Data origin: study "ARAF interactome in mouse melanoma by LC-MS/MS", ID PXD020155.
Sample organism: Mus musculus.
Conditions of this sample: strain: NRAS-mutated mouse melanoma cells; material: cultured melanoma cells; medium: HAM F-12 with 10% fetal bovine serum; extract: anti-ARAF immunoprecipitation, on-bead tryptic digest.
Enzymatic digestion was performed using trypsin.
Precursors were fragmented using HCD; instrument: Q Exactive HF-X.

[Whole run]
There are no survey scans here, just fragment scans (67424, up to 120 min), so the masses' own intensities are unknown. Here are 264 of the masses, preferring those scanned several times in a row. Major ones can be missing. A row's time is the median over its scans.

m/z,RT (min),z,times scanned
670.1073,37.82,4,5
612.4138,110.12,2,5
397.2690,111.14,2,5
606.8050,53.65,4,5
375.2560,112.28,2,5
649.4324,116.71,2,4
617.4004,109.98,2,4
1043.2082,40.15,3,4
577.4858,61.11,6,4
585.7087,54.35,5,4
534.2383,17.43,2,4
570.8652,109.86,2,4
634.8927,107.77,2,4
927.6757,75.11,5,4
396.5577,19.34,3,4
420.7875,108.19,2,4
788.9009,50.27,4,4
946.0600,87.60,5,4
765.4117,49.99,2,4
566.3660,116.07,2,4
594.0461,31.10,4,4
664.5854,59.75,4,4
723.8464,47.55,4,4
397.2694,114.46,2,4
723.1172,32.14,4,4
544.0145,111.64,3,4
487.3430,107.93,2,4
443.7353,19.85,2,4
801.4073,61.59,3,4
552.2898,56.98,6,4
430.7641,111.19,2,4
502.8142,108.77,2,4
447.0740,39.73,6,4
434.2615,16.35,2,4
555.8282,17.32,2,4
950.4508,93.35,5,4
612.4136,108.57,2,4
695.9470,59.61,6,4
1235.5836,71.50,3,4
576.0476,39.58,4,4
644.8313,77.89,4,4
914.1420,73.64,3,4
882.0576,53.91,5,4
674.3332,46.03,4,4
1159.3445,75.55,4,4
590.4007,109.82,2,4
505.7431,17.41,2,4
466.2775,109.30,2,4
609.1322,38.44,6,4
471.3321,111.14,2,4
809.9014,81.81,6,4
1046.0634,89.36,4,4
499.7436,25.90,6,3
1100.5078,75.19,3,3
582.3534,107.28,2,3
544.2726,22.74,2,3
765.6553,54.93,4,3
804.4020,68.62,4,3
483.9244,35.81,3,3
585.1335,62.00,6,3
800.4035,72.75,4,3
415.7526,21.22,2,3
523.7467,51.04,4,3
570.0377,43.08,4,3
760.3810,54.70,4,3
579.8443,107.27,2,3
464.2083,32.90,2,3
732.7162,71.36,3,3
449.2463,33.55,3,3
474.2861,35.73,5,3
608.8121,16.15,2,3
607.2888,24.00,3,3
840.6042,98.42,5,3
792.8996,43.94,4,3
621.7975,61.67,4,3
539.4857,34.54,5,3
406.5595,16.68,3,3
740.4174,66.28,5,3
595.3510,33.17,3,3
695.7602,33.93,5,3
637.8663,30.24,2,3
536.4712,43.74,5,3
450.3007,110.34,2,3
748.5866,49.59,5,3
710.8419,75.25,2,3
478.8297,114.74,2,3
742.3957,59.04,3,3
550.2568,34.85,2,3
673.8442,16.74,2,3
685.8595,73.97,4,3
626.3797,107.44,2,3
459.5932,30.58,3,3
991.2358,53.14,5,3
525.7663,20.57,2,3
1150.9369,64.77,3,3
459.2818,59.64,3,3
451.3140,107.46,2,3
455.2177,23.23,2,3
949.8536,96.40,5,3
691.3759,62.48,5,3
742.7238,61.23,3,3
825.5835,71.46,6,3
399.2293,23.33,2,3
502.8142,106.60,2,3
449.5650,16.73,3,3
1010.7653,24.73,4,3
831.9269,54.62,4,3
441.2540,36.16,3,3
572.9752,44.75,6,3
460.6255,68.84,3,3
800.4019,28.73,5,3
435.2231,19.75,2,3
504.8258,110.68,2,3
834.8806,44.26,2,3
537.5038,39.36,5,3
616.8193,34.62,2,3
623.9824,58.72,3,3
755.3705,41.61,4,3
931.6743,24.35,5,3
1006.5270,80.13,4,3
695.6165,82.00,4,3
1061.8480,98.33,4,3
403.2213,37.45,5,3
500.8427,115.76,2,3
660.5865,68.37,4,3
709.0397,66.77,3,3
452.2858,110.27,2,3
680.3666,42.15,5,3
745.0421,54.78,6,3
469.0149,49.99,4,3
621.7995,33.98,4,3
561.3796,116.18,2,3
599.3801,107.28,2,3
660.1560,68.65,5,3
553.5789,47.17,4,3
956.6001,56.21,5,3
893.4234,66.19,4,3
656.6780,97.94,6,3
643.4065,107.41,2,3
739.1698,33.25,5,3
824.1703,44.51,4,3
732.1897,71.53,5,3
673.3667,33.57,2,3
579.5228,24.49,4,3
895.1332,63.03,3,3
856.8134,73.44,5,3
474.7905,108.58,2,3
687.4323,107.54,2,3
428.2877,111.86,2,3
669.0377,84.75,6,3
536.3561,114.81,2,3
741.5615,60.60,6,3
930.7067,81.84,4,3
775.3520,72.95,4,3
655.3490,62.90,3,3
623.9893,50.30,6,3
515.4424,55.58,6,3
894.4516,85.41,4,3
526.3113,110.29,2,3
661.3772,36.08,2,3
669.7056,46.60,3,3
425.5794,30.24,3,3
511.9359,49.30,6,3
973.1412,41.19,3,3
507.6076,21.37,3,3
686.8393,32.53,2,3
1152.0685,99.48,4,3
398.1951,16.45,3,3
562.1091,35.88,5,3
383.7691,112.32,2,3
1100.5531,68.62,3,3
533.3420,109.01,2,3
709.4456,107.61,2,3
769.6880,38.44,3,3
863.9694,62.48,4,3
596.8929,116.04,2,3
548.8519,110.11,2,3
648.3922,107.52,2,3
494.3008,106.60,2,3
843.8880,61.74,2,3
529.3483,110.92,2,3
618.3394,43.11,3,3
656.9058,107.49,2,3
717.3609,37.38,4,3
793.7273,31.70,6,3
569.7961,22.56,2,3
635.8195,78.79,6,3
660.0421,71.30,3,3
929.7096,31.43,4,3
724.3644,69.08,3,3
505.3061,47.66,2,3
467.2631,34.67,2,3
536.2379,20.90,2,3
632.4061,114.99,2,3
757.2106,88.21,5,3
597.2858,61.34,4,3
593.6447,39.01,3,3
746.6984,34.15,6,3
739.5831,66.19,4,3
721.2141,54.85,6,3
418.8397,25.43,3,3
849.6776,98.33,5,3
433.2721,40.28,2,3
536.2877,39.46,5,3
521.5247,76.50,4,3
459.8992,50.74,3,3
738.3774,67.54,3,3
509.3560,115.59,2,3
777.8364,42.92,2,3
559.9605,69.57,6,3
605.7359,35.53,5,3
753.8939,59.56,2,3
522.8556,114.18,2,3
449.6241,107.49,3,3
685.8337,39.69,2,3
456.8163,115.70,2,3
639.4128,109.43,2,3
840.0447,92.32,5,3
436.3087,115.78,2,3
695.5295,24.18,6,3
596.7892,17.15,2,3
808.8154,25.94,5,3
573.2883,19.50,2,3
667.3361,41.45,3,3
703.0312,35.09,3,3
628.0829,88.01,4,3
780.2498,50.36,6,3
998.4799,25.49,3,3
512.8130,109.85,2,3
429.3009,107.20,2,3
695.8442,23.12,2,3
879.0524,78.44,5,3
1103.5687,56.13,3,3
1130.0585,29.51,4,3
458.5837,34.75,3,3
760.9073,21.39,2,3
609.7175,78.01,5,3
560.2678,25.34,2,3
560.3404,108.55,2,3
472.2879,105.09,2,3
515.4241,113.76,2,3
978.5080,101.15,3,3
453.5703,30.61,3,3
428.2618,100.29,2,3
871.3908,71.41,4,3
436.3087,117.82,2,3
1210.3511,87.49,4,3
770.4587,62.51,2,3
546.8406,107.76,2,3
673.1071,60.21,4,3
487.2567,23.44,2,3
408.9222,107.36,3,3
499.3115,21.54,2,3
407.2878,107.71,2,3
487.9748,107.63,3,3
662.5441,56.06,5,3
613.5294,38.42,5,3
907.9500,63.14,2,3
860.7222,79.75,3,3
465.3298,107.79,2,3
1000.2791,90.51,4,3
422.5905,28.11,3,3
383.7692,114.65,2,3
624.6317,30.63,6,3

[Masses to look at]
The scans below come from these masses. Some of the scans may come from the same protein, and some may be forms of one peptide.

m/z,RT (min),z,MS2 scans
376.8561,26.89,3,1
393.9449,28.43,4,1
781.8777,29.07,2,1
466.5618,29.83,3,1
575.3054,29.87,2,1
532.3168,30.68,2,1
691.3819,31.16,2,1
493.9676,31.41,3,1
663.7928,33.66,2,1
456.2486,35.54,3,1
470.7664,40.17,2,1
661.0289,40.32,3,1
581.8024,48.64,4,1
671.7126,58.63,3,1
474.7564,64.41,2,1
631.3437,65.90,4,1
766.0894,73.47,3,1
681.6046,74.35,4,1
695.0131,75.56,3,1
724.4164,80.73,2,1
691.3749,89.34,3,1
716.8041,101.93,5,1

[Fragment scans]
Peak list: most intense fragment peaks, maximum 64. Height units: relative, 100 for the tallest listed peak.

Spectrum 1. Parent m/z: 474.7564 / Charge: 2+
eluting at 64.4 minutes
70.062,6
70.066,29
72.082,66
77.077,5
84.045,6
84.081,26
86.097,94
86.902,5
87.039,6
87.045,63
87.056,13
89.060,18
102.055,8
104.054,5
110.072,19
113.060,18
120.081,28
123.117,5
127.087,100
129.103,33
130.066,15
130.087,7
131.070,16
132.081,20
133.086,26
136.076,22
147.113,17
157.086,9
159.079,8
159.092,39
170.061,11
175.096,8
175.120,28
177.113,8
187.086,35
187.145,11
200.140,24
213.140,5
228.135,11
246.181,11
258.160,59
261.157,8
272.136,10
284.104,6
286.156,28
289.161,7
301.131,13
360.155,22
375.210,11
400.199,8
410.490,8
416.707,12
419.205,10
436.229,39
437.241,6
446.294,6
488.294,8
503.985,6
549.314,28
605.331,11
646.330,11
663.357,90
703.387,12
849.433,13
Possible sequences:
- VWNIFNR (near certain, 99%)
Protein: Protein mono-ADP-ribosyltransferase PARP12 (Parp12, Q8BZ20)
Peaks accounted for:
m/z 72.08: V immonium
m/z 86.10: L/I immonium
m/z 87.06: N immonium
m/z 120.08: F immonium
m/z 159.09: W immonium
m/z 175.12: y(1)
m/z 200.14: int(NI-CO)
m/z 228.14: int(NI)
m/z 258.16: a(2)
m/z 261.16: int(IF)
m/z 272.14: y(2)-NH3
m/z 286.16: b(2)
m/z 289.16: y(2)
m/z 301.13: int(WN)
m/z 400.20: b(3)
m/z 416.71: y(6)-NH3²⁺
m/z 419.21: y(3)-NH3
m/z 436.23: y(3)
m/z 549.31: y(4)
m/z 646.33: y(5)-NH3
m/z 663.36: y(5)
m/z 849.43: y(6)

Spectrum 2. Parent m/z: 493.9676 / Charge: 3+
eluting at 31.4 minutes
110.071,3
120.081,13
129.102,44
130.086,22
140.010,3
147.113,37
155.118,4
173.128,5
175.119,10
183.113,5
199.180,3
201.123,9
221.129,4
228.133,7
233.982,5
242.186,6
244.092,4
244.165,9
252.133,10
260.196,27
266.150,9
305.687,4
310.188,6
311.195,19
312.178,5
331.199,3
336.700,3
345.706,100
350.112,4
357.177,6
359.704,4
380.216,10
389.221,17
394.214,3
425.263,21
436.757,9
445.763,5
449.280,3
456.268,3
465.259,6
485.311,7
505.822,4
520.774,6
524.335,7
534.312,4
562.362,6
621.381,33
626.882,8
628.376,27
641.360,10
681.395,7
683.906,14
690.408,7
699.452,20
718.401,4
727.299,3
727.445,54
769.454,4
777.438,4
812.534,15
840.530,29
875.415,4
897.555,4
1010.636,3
Possible sequences:
- INELIKKPNVSPK (near certain, 99%)
Protein: Cell growth-regulating nucleolar protein (Lyar, Q08288)
Peaks accounted for:
m/z 129.10: y(1)-H2O
m/z 130.09: y(1)-NH3
m/z 147.11: y(1)
m/z 228.13: b(2)
m/z 244.17: y(2)
m/z 312.18: y(6)-H2O²⁺
m/z 331.20: y(3)
m/z 357.18: b(3)
m/z 449.28: y(8)²⁺
m/z 505.82: y(9)²⁺
m/z 562.36: y(10)²⁺
m/z 626.88: y(11)²⁺
m/z 641.36: y(6)
m/z 683.91: y(12)²⁺
m/z 769.45: y(7)
m/z 897.56: y(8)
m/z 1010.64: y(9)

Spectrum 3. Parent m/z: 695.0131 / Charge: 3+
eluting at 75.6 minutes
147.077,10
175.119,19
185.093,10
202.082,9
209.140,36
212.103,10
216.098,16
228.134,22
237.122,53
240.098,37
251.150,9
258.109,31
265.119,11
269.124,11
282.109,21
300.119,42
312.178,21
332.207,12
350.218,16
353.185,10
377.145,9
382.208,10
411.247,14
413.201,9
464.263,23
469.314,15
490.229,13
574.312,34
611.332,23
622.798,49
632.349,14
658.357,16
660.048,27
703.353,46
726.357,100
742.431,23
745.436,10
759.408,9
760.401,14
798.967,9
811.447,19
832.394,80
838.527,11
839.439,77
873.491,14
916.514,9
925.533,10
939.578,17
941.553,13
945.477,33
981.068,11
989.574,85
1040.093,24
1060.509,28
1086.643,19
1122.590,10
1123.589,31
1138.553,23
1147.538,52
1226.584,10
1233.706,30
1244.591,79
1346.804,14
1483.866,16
Possible sequences:
- HVINFDLPSDIEEYVHR (near certain, 98%)
Protein: ATP-dependent RNA helicase DDX3X (Ddx3x, Q62167) (or a close relative)
Peaks accounted for:
m/z 175.12: y(1)
m/z 185.09: int(PS)
m/z 209.14: a(2)
m/z 228.13: int(IN)
m/z 282.11: int(PSD-H2O)
m/z 300.12: int(PSD)
m/z 312.18: y(2)
m/z 332.21: b(3)-H2O
m/z 350.22: b(3)
m/z 377.15: int(NFD)
m/z 411.25: y(3)
m/z 413.20: int(DLPS)
m/z 464.26: b(4)
m/z 490.23: int(INFD)
m/z 574.31: y(4)
m/z 611.33: b(5)
m/z 622.80: y(10)²⁺
m/z 703.35: y(5)
m/z 726.36: b(6)
m/z 811.45: a(7)
m/z 832.39: y(6)
m/z 839.44: b(7)
m/z 945.48: y(7)
m/z 1060.51: y(8)
m/z 1138.55: b(10)
m/z 1147.54: y(9)
m/z 1226.58: y(10)-H2O
m/z 1244.59: y(10)
Probable second peptide in the scan: EQINSQTPGNLLHLFFTNVRPPKK/4 at m/z 695.38, with b(2) 258.11, y(4) 469.31, y(7) 838.53, y(8) 939.58, y(9) 1086.64, y(10) 1233.71

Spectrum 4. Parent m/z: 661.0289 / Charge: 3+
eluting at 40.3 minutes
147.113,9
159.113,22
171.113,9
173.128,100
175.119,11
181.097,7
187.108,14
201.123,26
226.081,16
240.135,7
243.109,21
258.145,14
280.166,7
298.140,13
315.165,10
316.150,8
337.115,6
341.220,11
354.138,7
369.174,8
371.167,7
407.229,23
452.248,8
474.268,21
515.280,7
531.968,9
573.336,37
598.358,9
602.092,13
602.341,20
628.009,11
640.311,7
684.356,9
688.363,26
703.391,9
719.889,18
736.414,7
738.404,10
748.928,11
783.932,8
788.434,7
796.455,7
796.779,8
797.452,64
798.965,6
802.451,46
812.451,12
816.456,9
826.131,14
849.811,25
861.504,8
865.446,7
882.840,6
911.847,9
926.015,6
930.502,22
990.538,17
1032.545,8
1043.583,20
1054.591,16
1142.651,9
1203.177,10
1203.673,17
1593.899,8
Possible sequences:
- VSEVKPTYRNSITVPYK (very likely, 90%)
Protein: Transcriptional activator protein Pur-alpha (Pura, P42669)
Peaks accounted for:
m/z 147.11: y(1)
m/z 159.11: a(2)
m/z 187.11: b(2)
m/z 298.14: b(3)-H2O
m/z 316.15: b(3)
m/z 407.23: y(3)
m/z 452.25: y(8)-H2O²⁺
m/z 628.01: y(16)³⁺
m/z 719.89: y(12)²⁺
m/z 783.93: y(13)²⁺
Probable second peptide in the scan: EEKPPEKVINKDVGIER/3 at m/z 660.70, with y(1) 175.12, y(4) 474.27, y(5) 573.34, y(6) 688.36, y(7) 816.46, y(8) 930.50, y(9) 1043.58, y(10) 1142.65, y(14) 1593.90

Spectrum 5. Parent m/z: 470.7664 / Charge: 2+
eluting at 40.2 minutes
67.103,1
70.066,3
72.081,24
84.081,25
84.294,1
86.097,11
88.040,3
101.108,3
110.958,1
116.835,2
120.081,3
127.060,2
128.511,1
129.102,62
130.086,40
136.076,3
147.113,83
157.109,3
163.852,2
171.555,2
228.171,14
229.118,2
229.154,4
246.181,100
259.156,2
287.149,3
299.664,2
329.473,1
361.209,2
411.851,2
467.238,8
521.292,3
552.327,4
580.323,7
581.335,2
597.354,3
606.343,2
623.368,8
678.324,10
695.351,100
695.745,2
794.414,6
Possible sequences:
- RFYLDVK (very likely, 85%)
Protein: Transcriptional activator protein Pur-alpha (Pura, P42669) (or a close relative)
Peaks accounted for:
m/z 72.08: V immonium
m/z 84.08: K-NH3 immonium
m/z 86.10: L/I immonium
m/z 88.04: D immonium
m/z 101.11: K immonium
m/z 120.08: F immonium
m/z 129.10: y(1)-H2O
m/z 130.09: y(1)-NH3
m/z 136.08: Y immonium
m/z 147.11: y(1)
m/z 228.17: y(2)-H2O
m/z 229.12: int(LD)
m/z 229.15: y(2)-NH3
m/z 246.18: y(2)
m/z 287.15: b(2)-NH3
m/z 361.21: y(3)
m/z 467.24: b(3)
m/z 552.33: a(4)
m/z 580.32: b(4)
m/z 678.32: b(5)-NH3
m/z 695.35: b(5)
m/z 794.41: b(6)

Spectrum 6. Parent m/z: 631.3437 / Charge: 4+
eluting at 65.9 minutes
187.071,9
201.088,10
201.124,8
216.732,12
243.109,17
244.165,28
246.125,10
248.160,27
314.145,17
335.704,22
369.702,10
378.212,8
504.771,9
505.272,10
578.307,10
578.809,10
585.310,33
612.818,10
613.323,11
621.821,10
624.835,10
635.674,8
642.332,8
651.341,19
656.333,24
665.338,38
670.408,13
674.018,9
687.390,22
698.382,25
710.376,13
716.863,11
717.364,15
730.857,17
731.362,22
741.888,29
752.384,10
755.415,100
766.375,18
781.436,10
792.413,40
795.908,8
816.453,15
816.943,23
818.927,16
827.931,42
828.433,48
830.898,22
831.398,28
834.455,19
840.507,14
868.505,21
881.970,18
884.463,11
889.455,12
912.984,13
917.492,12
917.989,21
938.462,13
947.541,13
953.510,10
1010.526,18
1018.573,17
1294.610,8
Possible sequences:
- TGRVGNLGLATSFFNERNINITK (toss-up, 45%)
- TGRVGNLGLATSFFNERNLNITK (toss-up, 45%)
The I/L forms fit the peaks equally well.
Protein: ATP-dependent RNA helicase DDX3X (Ddx3x, Q62167) (or a close relative)
Peaks accounted for (first sequence):
m/z 248.16: y(2)
m/z 369.70: b(8)-NH3²⁺
m/z 378.21: b(8)²⁺
m/z 585.31: b(6)
m/z 624.84: y(10)²⁺
m/z 741.89: y(12)²⁺
m/z 755.42: b(8)
m/z 792.41: y(13)²⁺
m/z 818.93: y(14)-H2O²⁺
m/z 827.93: y(14)²⁺
m/z 828.43: y(14)²⁺ 13C
m/z 840.51: y(7)-H2O
m/z 868.51: b(9)
m/z 912.98: y(16)²⁺

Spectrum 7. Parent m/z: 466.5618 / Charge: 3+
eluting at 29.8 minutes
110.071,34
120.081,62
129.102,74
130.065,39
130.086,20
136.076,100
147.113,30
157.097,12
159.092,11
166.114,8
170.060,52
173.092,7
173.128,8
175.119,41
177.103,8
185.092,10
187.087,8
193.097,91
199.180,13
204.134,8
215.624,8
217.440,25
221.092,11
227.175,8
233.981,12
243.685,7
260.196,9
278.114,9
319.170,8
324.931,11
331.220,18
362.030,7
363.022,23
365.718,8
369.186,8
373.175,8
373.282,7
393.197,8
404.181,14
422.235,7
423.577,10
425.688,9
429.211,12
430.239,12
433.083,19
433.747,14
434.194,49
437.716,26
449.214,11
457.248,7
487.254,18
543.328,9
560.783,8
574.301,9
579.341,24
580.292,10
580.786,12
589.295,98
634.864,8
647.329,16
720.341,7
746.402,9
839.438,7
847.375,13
Possible sequences:
- GYGFVHYQDRR (near certain, 99%)
Protein: Polyadenylate-binding protein 5 (Pabpc4l, G5E8X2)
Peaks accounted for:
m/z 110.07: H immonium
m/z 120.08: F immonium
m/z 136.08: Y immonium
m/z 166.11: y(2)²⁺
m/z 175.12: y(1)
m/z 193.10: a(2)
m/z 221.09: b(2)
m/z 278.11: b(3)
m/z 331.22: y(2)
m/z 369.19: y(5)²⁺
m/z 393.20: y(9)³⁺
m/z 437.72: y(6)²⁺
m/z 487.25: y(7)²⁺
m/z 560.78: y(8)²⁺
m/z 574.30: y(4)
m/z 580.29: y(9)-H2O²⁺
m/z 580.79: y(9)-NH3²⁺
m/z 589.30: y(9)²⁺
m/z 720.34: y(5)-NH3

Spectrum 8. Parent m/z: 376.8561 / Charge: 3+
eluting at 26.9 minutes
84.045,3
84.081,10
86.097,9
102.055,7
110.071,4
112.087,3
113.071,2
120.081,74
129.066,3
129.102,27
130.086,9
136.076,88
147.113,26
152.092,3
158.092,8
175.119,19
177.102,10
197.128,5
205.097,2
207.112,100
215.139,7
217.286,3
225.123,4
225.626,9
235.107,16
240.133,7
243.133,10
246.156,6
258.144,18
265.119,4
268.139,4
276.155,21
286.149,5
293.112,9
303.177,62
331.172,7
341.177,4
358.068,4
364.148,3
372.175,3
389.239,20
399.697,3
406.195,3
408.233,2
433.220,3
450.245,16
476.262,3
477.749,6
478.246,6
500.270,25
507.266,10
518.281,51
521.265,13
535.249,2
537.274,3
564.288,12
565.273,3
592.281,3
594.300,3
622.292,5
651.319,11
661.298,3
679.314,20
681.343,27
Possible sequences:
- SSRFSGGFGAR (near certain, 99%)
Protein: ATP-dependent RNA helicase DDX3X (Ddx3x, Q62167)
Peaks accounted for:
m/z 112.09: R-NH3 immonium
m/z 120.08: F immonium
m/z 152.09: y(3)²⁺
m/z 158.09: y(1)-NH3
m/z 175.12: y(1)
m/z 225.63: y(4)²⁺
m/z 246.16: y(2)
m/z 286.15: y(3)-NH3
m/z 303.18: y(3)
m/z 331.17: b(3)
m/z 399.70: y(8)²⁺
m/z 433.22: y(4)-NH3
m/z 450.25: y(4)
m/z 477.75: y(9)²⁺
m/z 478.25: y(9)²⁺ 13C
m/z 507.27: y(5)
m/z 521.27: y(10)²⁺
m/z 537.27: a(5)
m/z 564.29: y(6)
m/z 565.27: b(5)
m/z 594.30: a(6)
m/z 622.29: b(6)
m/z 651.32: y(7)
m/z 661.30: b(7)-H2O
m/z 679.31: b(7)

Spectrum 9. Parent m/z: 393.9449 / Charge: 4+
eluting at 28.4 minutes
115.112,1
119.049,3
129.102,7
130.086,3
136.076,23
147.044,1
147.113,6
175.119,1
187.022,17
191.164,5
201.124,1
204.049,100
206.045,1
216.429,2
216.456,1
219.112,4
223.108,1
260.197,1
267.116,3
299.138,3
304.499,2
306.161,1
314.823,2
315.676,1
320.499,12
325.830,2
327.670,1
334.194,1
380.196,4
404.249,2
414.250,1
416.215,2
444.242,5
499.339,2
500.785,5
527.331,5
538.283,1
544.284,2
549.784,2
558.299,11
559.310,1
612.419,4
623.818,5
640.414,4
Possible sequences:
- YYMDLKENQRGR (near certain, 99%)
Protein: Transcriptional activator protein Pur-alpha (Pura, P42669)
Peaks accounted for:
m/z 130.09: y(3)³⁺
m/z 136.08: Y immonium
m/z 175.12: y(1)
m/z 299.14: a(2)
m/z 315.68: y(5)²⁺
m/z 334.19: y(8)³⁺
m/z 380.20: y(6)²⁺
m/z 416.22: y(10)³⁺
m/z 444.24: y(7)²⁺
m/z 500.79: y(8)²⁺
m/z 549.78: y(9)-NH3²⁺
m/z 558.30: y(9)²⁺
m/z 623.82: y(10)²⁺

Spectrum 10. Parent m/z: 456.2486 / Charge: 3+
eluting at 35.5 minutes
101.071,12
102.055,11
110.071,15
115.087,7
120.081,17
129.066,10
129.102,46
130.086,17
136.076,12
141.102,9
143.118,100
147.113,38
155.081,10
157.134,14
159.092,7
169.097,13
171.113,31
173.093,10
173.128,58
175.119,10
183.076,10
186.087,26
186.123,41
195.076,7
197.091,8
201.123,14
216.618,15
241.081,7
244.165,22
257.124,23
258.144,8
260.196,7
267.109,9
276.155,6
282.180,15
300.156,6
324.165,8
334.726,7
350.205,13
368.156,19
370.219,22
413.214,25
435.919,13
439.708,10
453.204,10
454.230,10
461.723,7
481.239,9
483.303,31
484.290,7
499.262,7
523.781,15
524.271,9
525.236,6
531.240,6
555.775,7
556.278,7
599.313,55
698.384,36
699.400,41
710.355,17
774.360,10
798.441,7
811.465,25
Possible sequences:
- AVEAGQLVSVHEK (near certain, 99%)
Protein: rRNA-processing protein UTP23 homolog (Utp23, Q9CX11)
Peaks accounted for:
m/z 101.07: Q immonium
m/z 102.06: E immonium
m/z 110.07: H immonium
m/z 129.10: y(1)-H2O
m/z 130.09: y(1)-NH3
m/z 143.12: a(2)
m/z 147.11: y(1)
m/z 171.11: b(2)
m/z 257.12: int(AGQ)
m/z 258.14: y(2)-H2O
m/z 276.16: y(2)
m/z 300.16: b(3)
m/z 324.17: int(SVH)
m/z 413.21: y(3)
m/z 556.28: b(6)
m/z 599.31: y(5)
m/z 698.38: y(6)
m/z 811.47: y(7)

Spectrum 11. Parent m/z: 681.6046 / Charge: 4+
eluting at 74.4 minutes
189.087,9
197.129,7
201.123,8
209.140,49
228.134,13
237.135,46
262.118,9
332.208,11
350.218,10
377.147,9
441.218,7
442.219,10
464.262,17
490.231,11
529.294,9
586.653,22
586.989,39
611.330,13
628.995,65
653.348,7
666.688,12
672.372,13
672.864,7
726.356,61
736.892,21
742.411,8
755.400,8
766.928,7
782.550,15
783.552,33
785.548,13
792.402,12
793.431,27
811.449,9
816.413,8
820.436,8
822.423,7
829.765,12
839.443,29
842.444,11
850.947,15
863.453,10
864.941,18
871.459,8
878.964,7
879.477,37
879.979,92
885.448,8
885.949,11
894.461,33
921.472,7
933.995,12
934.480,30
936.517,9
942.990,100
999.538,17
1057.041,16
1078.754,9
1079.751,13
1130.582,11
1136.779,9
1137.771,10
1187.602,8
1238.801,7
Against scan 3, this peptide measures about 640.37 Da heavier. Shared peaks include that scan's b(3), b(4), b(5), b(6) and b(7). Moved by the same mass, divided by the ion's charge: that scan's y(10)²⁺ to 942.99 (y(16)²⁺ here).
Possible sequences:
- HVINFDLPSDIEEYVHRIGRTGR (near certain, 99%)
Protein: ATP-dependent RNA helicase DDX3X (Ddx3x, Q62167) (or a close relative)
Peaks accounted for:
m/z 209.14: a(2)
m/z 228.13: int(IN)
m/z 237.14: b(2)
m/z 262.12: int(NF)
m/z 332.21: b(3)-H2O
m/z 350.22: b(3)
m/z 377.15: int(NFD)
m/z 464.26: b(4)
m/z 490.23: int(INFD)
m/z 529.29: y(13)³⁺
m/z 611.33: b(5)
m/z 629.00: y(16)³⁺
m/z 666.69: y(17)³⁺
m/z 672.37: y(11)²⁺
m/z 726.36: b(6)
m/z 736.89: y(12)²⁺
m/z 793.43: y(13)²⁺
m/z 811.45: a(7)
m/z 822.42: b(7)-NH3
m/z 829.77: y(21)³⁺
m/z 839.44: b(7)
m/z 842.44: y(14)-NH3²⁺
m/z 850.95: y(14)²⁺
m/z 885.45: y(15)-H2O²⁺
m/z 885.95: y(15)-NH3²⁺
m/z 894.46: y(15)²⁺
m/z 934.00: y(16)-H2O²⁺
m/z 934.48: y(16)-NH3²⁺
m/z 942.99: y(16)²⁺
m/z 999.54: y(17)²⁺
m/z 1057.04: y(18)²⁺
m/z 1130.58: y(19)²⁺
m/z 1187.60: y(20)²⁺

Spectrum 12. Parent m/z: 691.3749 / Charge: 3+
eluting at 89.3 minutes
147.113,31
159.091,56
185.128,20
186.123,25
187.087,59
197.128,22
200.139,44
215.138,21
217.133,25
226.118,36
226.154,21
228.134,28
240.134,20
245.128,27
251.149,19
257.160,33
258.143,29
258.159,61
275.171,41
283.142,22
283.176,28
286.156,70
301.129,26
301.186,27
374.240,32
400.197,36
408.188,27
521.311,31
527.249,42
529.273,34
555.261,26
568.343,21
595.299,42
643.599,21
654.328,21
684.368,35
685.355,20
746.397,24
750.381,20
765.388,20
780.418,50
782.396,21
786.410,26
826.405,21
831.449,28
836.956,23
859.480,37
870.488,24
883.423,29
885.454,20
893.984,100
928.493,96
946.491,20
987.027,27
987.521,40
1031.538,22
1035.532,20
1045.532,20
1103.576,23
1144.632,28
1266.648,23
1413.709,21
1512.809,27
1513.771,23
Possible sequences:
- VWNIFNRTLPFYFVQK (near certain, 99%)
Protein: Protein mono-ADP-ribosyltransferase PARP12 (Parp12, Q8BZ20)
Peaks accounted for:
m/z 147.11: y(1)
m/z 159.09: W immonium
m/z 257.16: y(2)-H2O
m/z 258.14: y(2)-NH3
m/z 258.16: a(2)
m/z 275.17: y(2)
m/z 286.16: b(2)
m/z 374.24: y(3)
m/z 400.20: b(3)
m/z 521.31: y(4)
m/z 555.26: int(PFYF)
m/z 654.33: int(PFYFV)
m/z 684.37: y(5)
m/z 780.42: y(12)²⁺
m/z 831.45: y(6)
m/z 836.96: y(13)²⁺
m/z 893.98: y(14)²⁺
m/z 928.49: y(7)
m/z 987.03: y(15)²⁺
m/z 987.52: y(15)²⁺ 13C
m/z 1031.54: b(8)
m/z 1144.63: b(9)

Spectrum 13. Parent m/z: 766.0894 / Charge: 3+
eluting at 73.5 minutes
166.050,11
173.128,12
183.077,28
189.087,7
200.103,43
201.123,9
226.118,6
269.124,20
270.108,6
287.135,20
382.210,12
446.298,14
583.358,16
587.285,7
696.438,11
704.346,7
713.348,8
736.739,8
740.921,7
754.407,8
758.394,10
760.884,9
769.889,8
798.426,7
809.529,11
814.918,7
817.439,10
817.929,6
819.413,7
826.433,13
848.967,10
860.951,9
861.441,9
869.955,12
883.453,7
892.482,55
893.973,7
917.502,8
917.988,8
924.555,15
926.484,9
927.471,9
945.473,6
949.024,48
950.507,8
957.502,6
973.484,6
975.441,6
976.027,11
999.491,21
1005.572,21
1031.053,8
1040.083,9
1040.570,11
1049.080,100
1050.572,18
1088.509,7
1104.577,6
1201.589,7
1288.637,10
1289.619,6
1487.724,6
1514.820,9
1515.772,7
Possible sequences:
- AQSLLSTDREASIDILHSIVK (near certain, 99%)
Protein: 26S proteasome non-ATPase regulatory subunit 11 (Psmd11, Q8BG32)
Peaks accounted for:
m/z 173.13: int(SL-CO)
m/z 183.08: b(2)-NH3
m/z 189.09: int(ST)
m/z 200.10: b(2)
m/z 201.12: int(SL)
m/z 269.12: b(3)-H2O
m/z 270.11: b(3)-NH3
m/z 287.14: b(3)
m/z 382.21: b(4)-H2O
m/z 446.30: y(4)
m/z 583.36: y(5)
m/z 696.44: y(6)
m/z 740.92: y(13)²⁺
m/z 809.53: y(7)
m/z 848.97: y(15)²⁺
m/z 892.48: y(16)²⁺
m/z 924.56: y(8)
m/z 949.02: y(17)²⁺
m/z 1005.57: y(18)²⁺
m/z 1040.08: y(19)-H2O²⁺
m/z 1040.57: y(19)-NH3²⁺
m/z 1049.08: y(19)²⁺
m/z 1104.58: y(20)-NH3²⁺
m/z 1487.72: b(14)

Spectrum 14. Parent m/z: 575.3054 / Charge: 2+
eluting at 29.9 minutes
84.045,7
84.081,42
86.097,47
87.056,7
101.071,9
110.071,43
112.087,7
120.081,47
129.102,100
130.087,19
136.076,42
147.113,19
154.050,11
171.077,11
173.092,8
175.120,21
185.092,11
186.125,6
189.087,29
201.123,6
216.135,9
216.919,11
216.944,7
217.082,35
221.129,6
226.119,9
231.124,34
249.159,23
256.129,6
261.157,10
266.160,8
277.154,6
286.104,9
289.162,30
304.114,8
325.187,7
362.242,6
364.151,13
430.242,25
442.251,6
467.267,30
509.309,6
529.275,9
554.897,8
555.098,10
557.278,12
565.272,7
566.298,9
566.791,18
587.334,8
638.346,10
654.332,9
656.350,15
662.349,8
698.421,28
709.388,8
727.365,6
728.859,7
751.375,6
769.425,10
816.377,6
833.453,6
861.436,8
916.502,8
Possible sequences:
- SEFLVRENR (near certain, 99%)
Protein: Transcriptional activator protein Pur-alpha (Pura, P42669) (or a close relative)
Peaks accounted for:
m/z 84.05: E-H2O immonium
m/z 86.10: L/I immonium
m/z 87.06: N immonium
m/z 112.09: R-NH3 immonium
m/z 120.08: F immonium
m/z 175.12: y(1)
m/z 189.09: a(2)
m/z 217.08: b(2)
m/z 289.16: y(2)
m/z 364.15: b(3)
m/z 467.27: y(7)²⁺
m/z 557.28: y(4)-NH3
m/z 566.30: precursor-H2O²⁺
m/z 566.79: precursor-NH3²⁺
m/z 656.35: y(5)-NH3
m/z 769.43: y(6)-NH3
m/z 916.50: y(7)-NH3
Probable second peptide in the scan: KHPDSSVNFAEFSKK/3 at m/z 574.29, with y(1) 147.11, b(2) 266.16, y(3) 362.24, y(4) 509.31, b(5) 565.27, y(6) 709.39, b(7) 751.38

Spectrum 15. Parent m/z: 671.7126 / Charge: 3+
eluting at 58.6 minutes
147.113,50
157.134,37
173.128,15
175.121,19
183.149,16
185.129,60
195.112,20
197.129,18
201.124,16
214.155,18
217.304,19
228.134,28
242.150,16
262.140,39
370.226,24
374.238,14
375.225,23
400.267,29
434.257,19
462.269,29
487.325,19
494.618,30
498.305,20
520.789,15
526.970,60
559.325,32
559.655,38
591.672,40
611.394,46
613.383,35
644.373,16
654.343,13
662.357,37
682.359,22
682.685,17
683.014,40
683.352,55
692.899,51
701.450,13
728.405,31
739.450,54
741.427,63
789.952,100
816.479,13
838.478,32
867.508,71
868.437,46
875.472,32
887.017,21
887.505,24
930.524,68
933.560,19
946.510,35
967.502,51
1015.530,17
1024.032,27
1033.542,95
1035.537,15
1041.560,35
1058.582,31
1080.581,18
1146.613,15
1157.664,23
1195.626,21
Possible sequences:
- VRELLQQISAFDNVPRK (near certain, 99%)
Protein: Cell growth-regulating nucleolar protein (Lyar, Q08288)
Peaks accounted for:
m/z 147.11: y(1)
m/z 370.23: b(6)²⁺
m/z 400.27: y(3)
m/z 434.26: b(7)²⁺
m/z 498.31: b(4)
m/z 611.39: b(5)
m/z 613.38: y(5)
m/z 728.41: y(6)
m/z 739.45: b(6)
m/z 867.51: b(7)
m/z 875.47: y(7)
m/z 946.51: y(8)
m/z 1015.53: y(9)-H2O
m/z 1033.54: y(9)
m/z 1146.61: y(10)

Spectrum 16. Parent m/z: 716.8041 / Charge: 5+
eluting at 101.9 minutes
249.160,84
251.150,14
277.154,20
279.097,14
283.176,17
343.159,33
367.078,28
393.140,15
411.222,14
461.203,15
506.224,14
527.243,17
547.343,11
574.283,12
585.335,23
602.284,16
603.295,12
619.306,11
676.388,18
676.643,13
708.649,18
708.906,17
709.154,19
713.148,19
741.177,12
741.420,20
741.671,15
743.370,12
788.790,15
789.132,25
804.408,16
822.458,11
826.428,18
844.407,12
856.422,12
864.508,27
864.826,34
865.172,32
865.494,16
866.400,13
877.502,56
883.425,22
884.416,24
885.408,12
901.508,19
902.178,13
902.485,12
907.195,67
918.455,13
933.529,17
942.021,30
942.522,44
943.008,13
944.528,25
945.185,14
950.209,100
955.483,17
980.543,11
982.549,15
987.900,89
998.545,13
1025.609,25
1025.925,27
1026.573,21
Possible sequences:
- LYDNLLEQNLIRVIEPFSRVQIEHISSLIK (very likely, 90%)
Protein: 26S proteasome non-ATPase regulatory subunit 11 (Psmd11, Q8BG32)
Peaks accounted for:
m/z 249.16: a(2)
m/z 251.15: int(HI)
m/z 277.15: b(2)
m/z 279.10: int(YD)
m/z 343.16: int(DNL)
m/z 393.14: int(YDN)
m/z 461.20: int(EPFS)
m/z 506.22: b(4)
m/z 547.34: y(5)
m/z 585.34: y(15)³⁺
m/z 602.28: b(5)-NH3
m/z 619.31: b(5)
m/z 788.79: y(20)³⁺
m/z 844.41: b(7)-NH3
m/z 864.51: y(22)³⁺
m/z 877.50: y(15)²⁺
m/z 907.20: y(23)³⁺
m/z 942.02: y(16)²⁺
m/z 942.52: y(16)²⁺ 13C
m/z 950.21: y(24)³⁺
m/z 987.90: y(25)³⁺
m/z 1025.61: y(26)³⁺

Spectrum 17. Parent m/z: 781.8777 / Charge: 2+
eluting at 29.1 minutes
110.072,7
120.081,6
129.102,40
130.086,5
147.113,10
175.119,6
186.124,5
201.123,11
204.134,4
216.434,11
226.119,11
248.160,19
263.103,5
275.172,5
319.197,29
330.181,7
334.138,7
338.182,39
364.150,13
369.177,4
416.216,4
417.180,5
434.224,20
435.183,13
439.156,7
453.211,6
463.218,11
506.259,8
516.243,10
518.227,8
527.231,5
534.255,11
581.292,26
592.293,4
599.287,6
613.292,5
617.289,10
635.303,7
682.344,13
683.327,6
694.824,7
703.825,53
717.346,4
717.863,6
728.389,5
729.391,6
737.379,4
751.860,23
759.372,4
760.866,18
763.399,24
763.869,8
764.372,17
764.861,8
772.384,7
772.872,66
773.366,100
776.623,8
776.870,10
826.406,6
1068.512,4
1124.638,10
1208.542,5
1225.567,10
Possible sequences:
- SSRFSGGFGARDYR (very likely, 90%)
Protein: ATP-dependent RNA helicase DDX3X (Ddx3x, Q62167)
Peaks accounted for:
m/z 120.08: F immonium
m/z 175.12: y(1)
m/z 338.18: y(2)
m/z 453.21: y(3)
m/z 534.26: y(10)-H2O²⁺
m/z 592.29: y(4)-NH3
m/z 613.29: b(12)²⁺
m/z 694.82: b(13)²⁺
m/z 737.38: y(6)
m/z 772.87: precursor-H2O²⁺
m/z 773.37: precursor-NH3²⁺
m/z 1208.54: b(12)-NH3
m/z 1225.57: b(12)

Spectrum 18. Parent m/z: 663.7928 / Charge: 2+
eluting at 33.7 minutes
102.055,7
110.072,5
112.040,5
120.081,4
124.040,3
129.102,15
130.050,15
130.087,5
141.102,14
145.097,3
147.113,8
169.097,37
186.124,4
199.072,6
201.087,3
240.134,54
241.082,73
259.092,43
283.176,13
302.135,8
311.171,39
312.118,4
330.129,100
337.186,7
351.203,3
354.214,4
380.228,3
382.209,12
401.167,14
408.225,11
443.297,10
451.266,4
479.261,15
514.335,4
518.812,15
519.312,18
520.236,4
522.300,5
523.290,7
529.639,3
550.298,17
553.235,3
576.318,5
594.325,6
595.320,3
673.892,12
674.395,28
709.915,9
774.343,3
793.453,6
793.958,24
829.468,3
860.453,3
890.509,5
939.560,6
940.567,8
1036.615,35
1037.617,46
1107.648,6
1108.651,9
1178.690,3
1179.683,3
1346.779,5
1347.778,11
Possible sequences:
- TADHQYMEGFK (very likely, 90%)
Protein: Hsp90 co-chaperone Cdc37 (Cdc37, Q61081)
Peaks accounted for:
m/z 102.06: E immonium
m/z 110.07: H immonium
m/z 120.08: F immonium
m/z 129.10: y(1)-H2O
m/z 130.09: y(1)-NH3
m/z 145.10: a(2)
m/z 147.11: y(1)
m/z 351.20: y(3)
m/z 520.24: y(8)²⁺
m/z 553.24: b(5)
m/z 774.34: y(6)

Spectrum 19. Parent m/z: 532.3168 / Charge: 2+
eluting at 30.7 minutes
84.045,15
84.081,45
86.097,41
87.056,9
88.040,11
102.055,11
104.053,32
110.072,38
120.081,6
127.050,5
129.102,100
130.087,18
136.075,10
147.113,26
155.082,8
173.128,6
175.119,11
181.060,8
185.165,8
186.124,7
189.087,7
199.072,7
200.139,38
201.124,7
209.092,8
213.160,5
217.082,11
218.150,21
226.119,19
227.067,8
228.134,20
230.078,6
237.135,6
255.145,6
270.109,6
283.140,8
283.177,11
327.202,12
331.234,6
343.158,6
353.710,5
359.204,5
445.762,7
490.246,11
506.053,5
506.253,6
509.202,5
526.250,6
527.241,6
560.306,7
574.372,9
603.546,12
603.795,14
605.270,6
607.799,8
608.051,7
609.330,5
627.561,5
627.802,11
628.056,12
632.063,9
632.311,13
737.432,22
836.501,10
Possible sequences:
- NLVYGTIRK (very likely, 95%)
Protein: Protein mono-ADP-ribosyltransferase PARP12 (Parp12, Q8BZ20)
Peaks accounted for:
m/z 84.08: K-NH3 immonium
m/z 86.10: L/I immonium
m/z 87.06: a(1)
m/z 129.10: y(1)-H2O
m/z 130.09: y(1)-NH3
m/z 136.08: Y immonium
m/z 147.11: y(1)
m/z 200.14: a(2)
m/z 228.13: b(2)
m/z 327.20: b(3)
m/z 574.37: y(5)
m/z 737.43: y(6)
m/z 836.50: y(7)

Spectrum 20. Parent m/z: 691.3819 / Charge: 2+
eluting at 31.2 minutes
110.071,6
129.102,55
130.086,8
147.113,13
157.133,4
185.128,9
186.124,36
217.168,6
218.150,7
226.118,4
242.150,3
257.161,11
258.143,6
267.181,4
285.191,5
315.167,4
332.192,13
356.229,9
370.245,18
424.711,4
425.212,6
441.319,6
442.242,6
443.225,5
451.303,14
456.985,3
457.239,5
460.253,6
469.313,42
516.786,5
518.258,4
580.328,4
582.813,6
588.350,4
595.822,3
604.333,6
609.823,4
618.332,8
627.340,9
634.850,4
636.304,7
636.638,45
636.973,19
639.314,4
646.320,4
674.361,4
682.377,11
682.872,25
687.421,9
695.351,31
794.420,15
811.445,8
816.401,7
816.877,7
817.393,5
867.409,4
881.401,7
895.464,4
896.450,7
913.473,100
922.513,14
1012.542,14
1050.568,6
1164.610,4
Compared with scan 5, the neutral mass is about 441.23 Da heavier. The peaks in common include that scan's b(4), b(5), b(6) and y(1). Moved by the same mass: scan 5's y(2) to 687.42 (y(6) here).
Possible sequences:
- RFYLDVKQNAK (near certain, 99%)
Protein: Transcriptional activator protein Pur-alpha (Pura, P42669) (or a close relative)
Peaks accounted for:
m/z 129.10: y(1)-H2O
m/z 130.09: y(1)-NH3
m/z 147.11: y(1)
m/z 218.15: y(2)
m/z 315.17: y(3)-NH3
m/z 332.19: y(3)
m/z 356.23: int(VKQ)
m/z 442.24: y(4)-H2O
m/z 443.23: y(4)-NH3
m/z 460.25: y(4)
m/z 516.79: b(8)-H2O²⁺
m/z 580.33: b(4)
m/z 582.81: b(9)²⁺
m/z 588.35: y(5)
m/z 604.33: y(10)-H2O²⁺
m/z 609.82: b(10)-NH3²⁺
m/z 618.33: b(10)²⁺
m/z 682.38: precursor-H2O²⁺
m/z 682.87: precursor-NH3²⁺
m/z 687.42: y(6)
m/z 695.35: b(5)
m/z 794.42: b(6)
m/z 922.51: b(7)
m/z 1050.57: b(8)
m/z 1164.61: b(9)

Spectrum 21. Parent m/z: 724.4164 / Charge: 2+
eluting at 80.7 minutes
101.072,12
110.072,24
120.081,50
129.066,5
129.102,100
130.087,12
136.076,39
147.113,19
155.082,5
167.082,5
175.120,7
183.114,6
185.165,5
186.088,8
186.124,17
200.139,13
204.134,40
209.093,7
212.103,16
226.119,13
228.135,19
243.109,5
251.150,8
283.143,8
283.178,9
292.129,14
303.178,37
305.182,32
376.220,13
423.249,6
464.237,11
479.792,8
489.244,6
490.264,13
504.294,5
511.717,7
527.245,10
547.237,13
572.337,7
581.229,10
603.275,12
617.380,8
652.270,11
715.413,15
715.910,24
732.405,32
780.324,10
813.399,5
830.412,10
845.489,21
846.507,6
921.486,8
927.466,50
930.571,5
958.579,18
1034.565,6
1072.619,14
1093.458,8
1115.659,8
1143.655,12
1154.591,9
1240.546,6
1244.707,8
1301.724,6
Possible sequences:
- RSFLLDLLNATGK (near certain, 99%)
Protein: ATP-dependent RNA helicase DDX3X (Ddx3x, Q62167) (or a close relative)
Peaks accounted for:
m/z 120.08: F immonium
m/z 129.10: y(1)-H2O
m/z 130.09: y(1)-NH3
m/z 147.11: y(1)
m/z 186.12: y(2)-H2O
m/z 204.13: y(2)
m/z 305.18: y(3)
m/z 376.22: y(4)
m/z 423.25: b(7)²⁺
m/z 479.79: b(8)²⁺
m/z 490.26: y(5)
m/z 504.29: b(4)
m/z 572.34: b(10)²⁺
m/z 617.38: b(5)
m/z 715.41: precursor-H2O²⁺
m/z 715.91: precursor-NH3²⁺
m/z 732.41: b(6)
m/z 845.49: b(7)
m/z 958.58: b(8)
m/z 1072.62: b(9)
m/z 1115.66: a(10)
m/z 1143.66: b(10)
m/z 1244.71: b(11)
m/z 1301.72: b(12)

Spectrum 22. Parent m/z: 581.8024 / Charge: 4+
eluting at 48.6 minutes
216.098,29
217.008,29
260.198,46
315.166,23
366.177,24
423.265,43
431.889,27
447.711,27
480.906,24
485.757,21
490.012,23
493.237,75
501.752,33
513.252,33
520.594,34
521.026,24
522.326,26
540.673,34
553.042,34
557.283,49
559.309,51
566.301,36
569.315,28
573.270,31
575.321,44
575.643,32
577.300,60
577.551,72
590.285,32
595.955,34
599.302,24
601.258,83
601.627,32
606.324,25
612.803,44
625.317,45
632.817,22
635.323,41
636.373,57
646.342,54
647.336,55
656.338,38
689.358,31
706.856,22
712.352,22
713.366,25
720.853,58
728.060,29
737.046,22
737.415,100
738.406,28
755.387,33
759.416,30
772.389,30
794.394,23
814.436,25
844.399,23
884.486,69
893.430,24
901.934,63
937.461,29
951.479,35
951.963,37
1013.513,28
Possible sequences:
- DREAELRDKPTEFTNVYIK (near certain, 99%)
Protein: Polyadenylate-binding protein 5 (Pabpc4l, G5E8X2)
Peaks accounted for:
m/z 216.10: int(TN)
m/z 260.20: y(2)
m/z 315.17: int(TNV)
m/z 423.27: y(3)
m/z 480.91: b(12)³⁺
m/z 493.24: b(8)²⁺
m/z 522.33: y(4)
m/z 553.04: y(18)⁴⁺
m/z 557.28: b(9)²⁺
m/z 575.32: y(14)³⁺
m/z 577.30: precursor-H2O⁴⁺
m/z 577.55: precursor-NH3⁴⁺
m/z 601.26: b(5)
m/z 601.63: b(15)³⁺
m/z 606.32: y(10)²⁺
m/z 636.37: y(5)
m/z 647.34: b(11)-H2O²⁺
m/z 656.34: b(11)²⁺
m/z 712.35: b(12)-NH3²⁺
m/z 720.85: b(12)²⁺
m/z 737.05: y(18)³⁺
m/z 737.42: y(6)
m/z 794.39: b(13)²⁺
m/z 884.49: y(7)
m/z 893.43: b(15)-NH3²⁺
m/z 901.93: b(15)²⁺
m/z 951.48: b(16)²⁺
m/z 1013.51: y(8)

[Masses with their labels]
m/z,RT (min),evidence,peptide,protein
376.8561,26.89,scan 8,SSRFSGGFGAR,Ddx3x
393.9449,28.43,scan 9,YYMDLKENQRGR,Pura
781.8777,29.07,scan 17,SSRFSGGFGARDYR,Ddx3x
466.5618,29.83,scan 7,GYGFVHYQDRR,Pabpc4l
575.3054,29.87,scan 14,SEFLVRENR,Pura (or a close relative)
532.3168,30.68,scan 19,NLVYGTIRK,Parp12
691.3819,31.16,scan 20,RFYLDVKQNAK,Pura (or a close relative)
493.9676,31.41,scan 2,INELIKKPNVSPK,Lyar
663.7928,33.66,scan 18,TADHQYMEGFK,Cdc37
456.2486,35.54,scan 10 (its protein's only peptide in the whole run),AVEAGQLVSVHEK,Utp23 (rests on one peptide)
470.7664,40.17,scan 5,RFYLDVK,Pura (or a close relative)
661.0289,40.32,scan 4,VSEVKPTYRNSITVPYK,Pura
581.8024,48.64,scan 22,DREAELRDKPTEFTNVYIK,Pabpc4l
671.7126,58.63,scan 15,VRELLQQISAFDNVPRK,Lyar
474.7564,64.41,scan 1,VWNIFNR,Parp12
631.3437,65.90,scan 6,TGRVGNLGLATSFFNERNINITK (I or L uncertain),Ddx3x (or a close relative)
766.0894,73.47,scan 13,AQSLLSTDREASIDILHSIVK,Psmd11
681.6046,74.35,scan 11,HVINFDLPSDIEEYVHRIGRTGR,Ddx3x (or a close relative)
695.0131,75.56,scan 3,HVINFDLPSDIEEYVHR,Ddx3x (or a close relative)
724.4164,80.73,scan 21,RSFLLDLLNATGK,Ddx3x (or a close relative)
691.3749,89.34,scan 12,VWNIFNRTLPFYFVQK,Parp12
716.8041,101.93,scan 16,LYDNLLEQNLIRVIEPFSRVQIEHISSLIK,Psmd11

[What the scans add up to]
- Scans 1, 12 and 19: 3 peptides of Protein mono-ADP-ribosyltransferase PARP12 (Parp12, Q8BZ20). These scans cover residues 457-465 and 523-538 of its 711 residues.
- Scans 2 and 15: 2 peptides of Cell growth-regulating nucleolar protein (Lyar, Q08288). These scans cover residues 81-110 of its 388 residues.
- Scans 3, 6, 8, 11, 17 and 21: 6 peptides of ATP-dependent RNA helicase DDX3X (Ddx3x, Q62167). These scans cover residues 428-440, 512-554 and 590-603 of its 662 residues. 4 of the peptides could also come from a close relative.
- Scans 4, 5, 9, 14 and 20: 5 peptides of Transcriptional activator protein Pur-alpha (Pura, P42669). These scans cover residues 71-81, 144-152, 154-165 and 245-261 of its 321 residues. 3 of the peptides could also come from a close relative.
- Scans 7 and 22: 2 peptides of Polyadenylate-binding protein 5 (Pabpc4l, G5E8X2). These scans cover residues 138-148 and 177-195 of its 370 residues.
- Scans 13 and 16: 2 peptides of 26S proteasome non-ATPase regulatory subunit 11 (Psmd11, Q8BG32). These scans cover residues 12-32 and 326-355 of its 422 residues.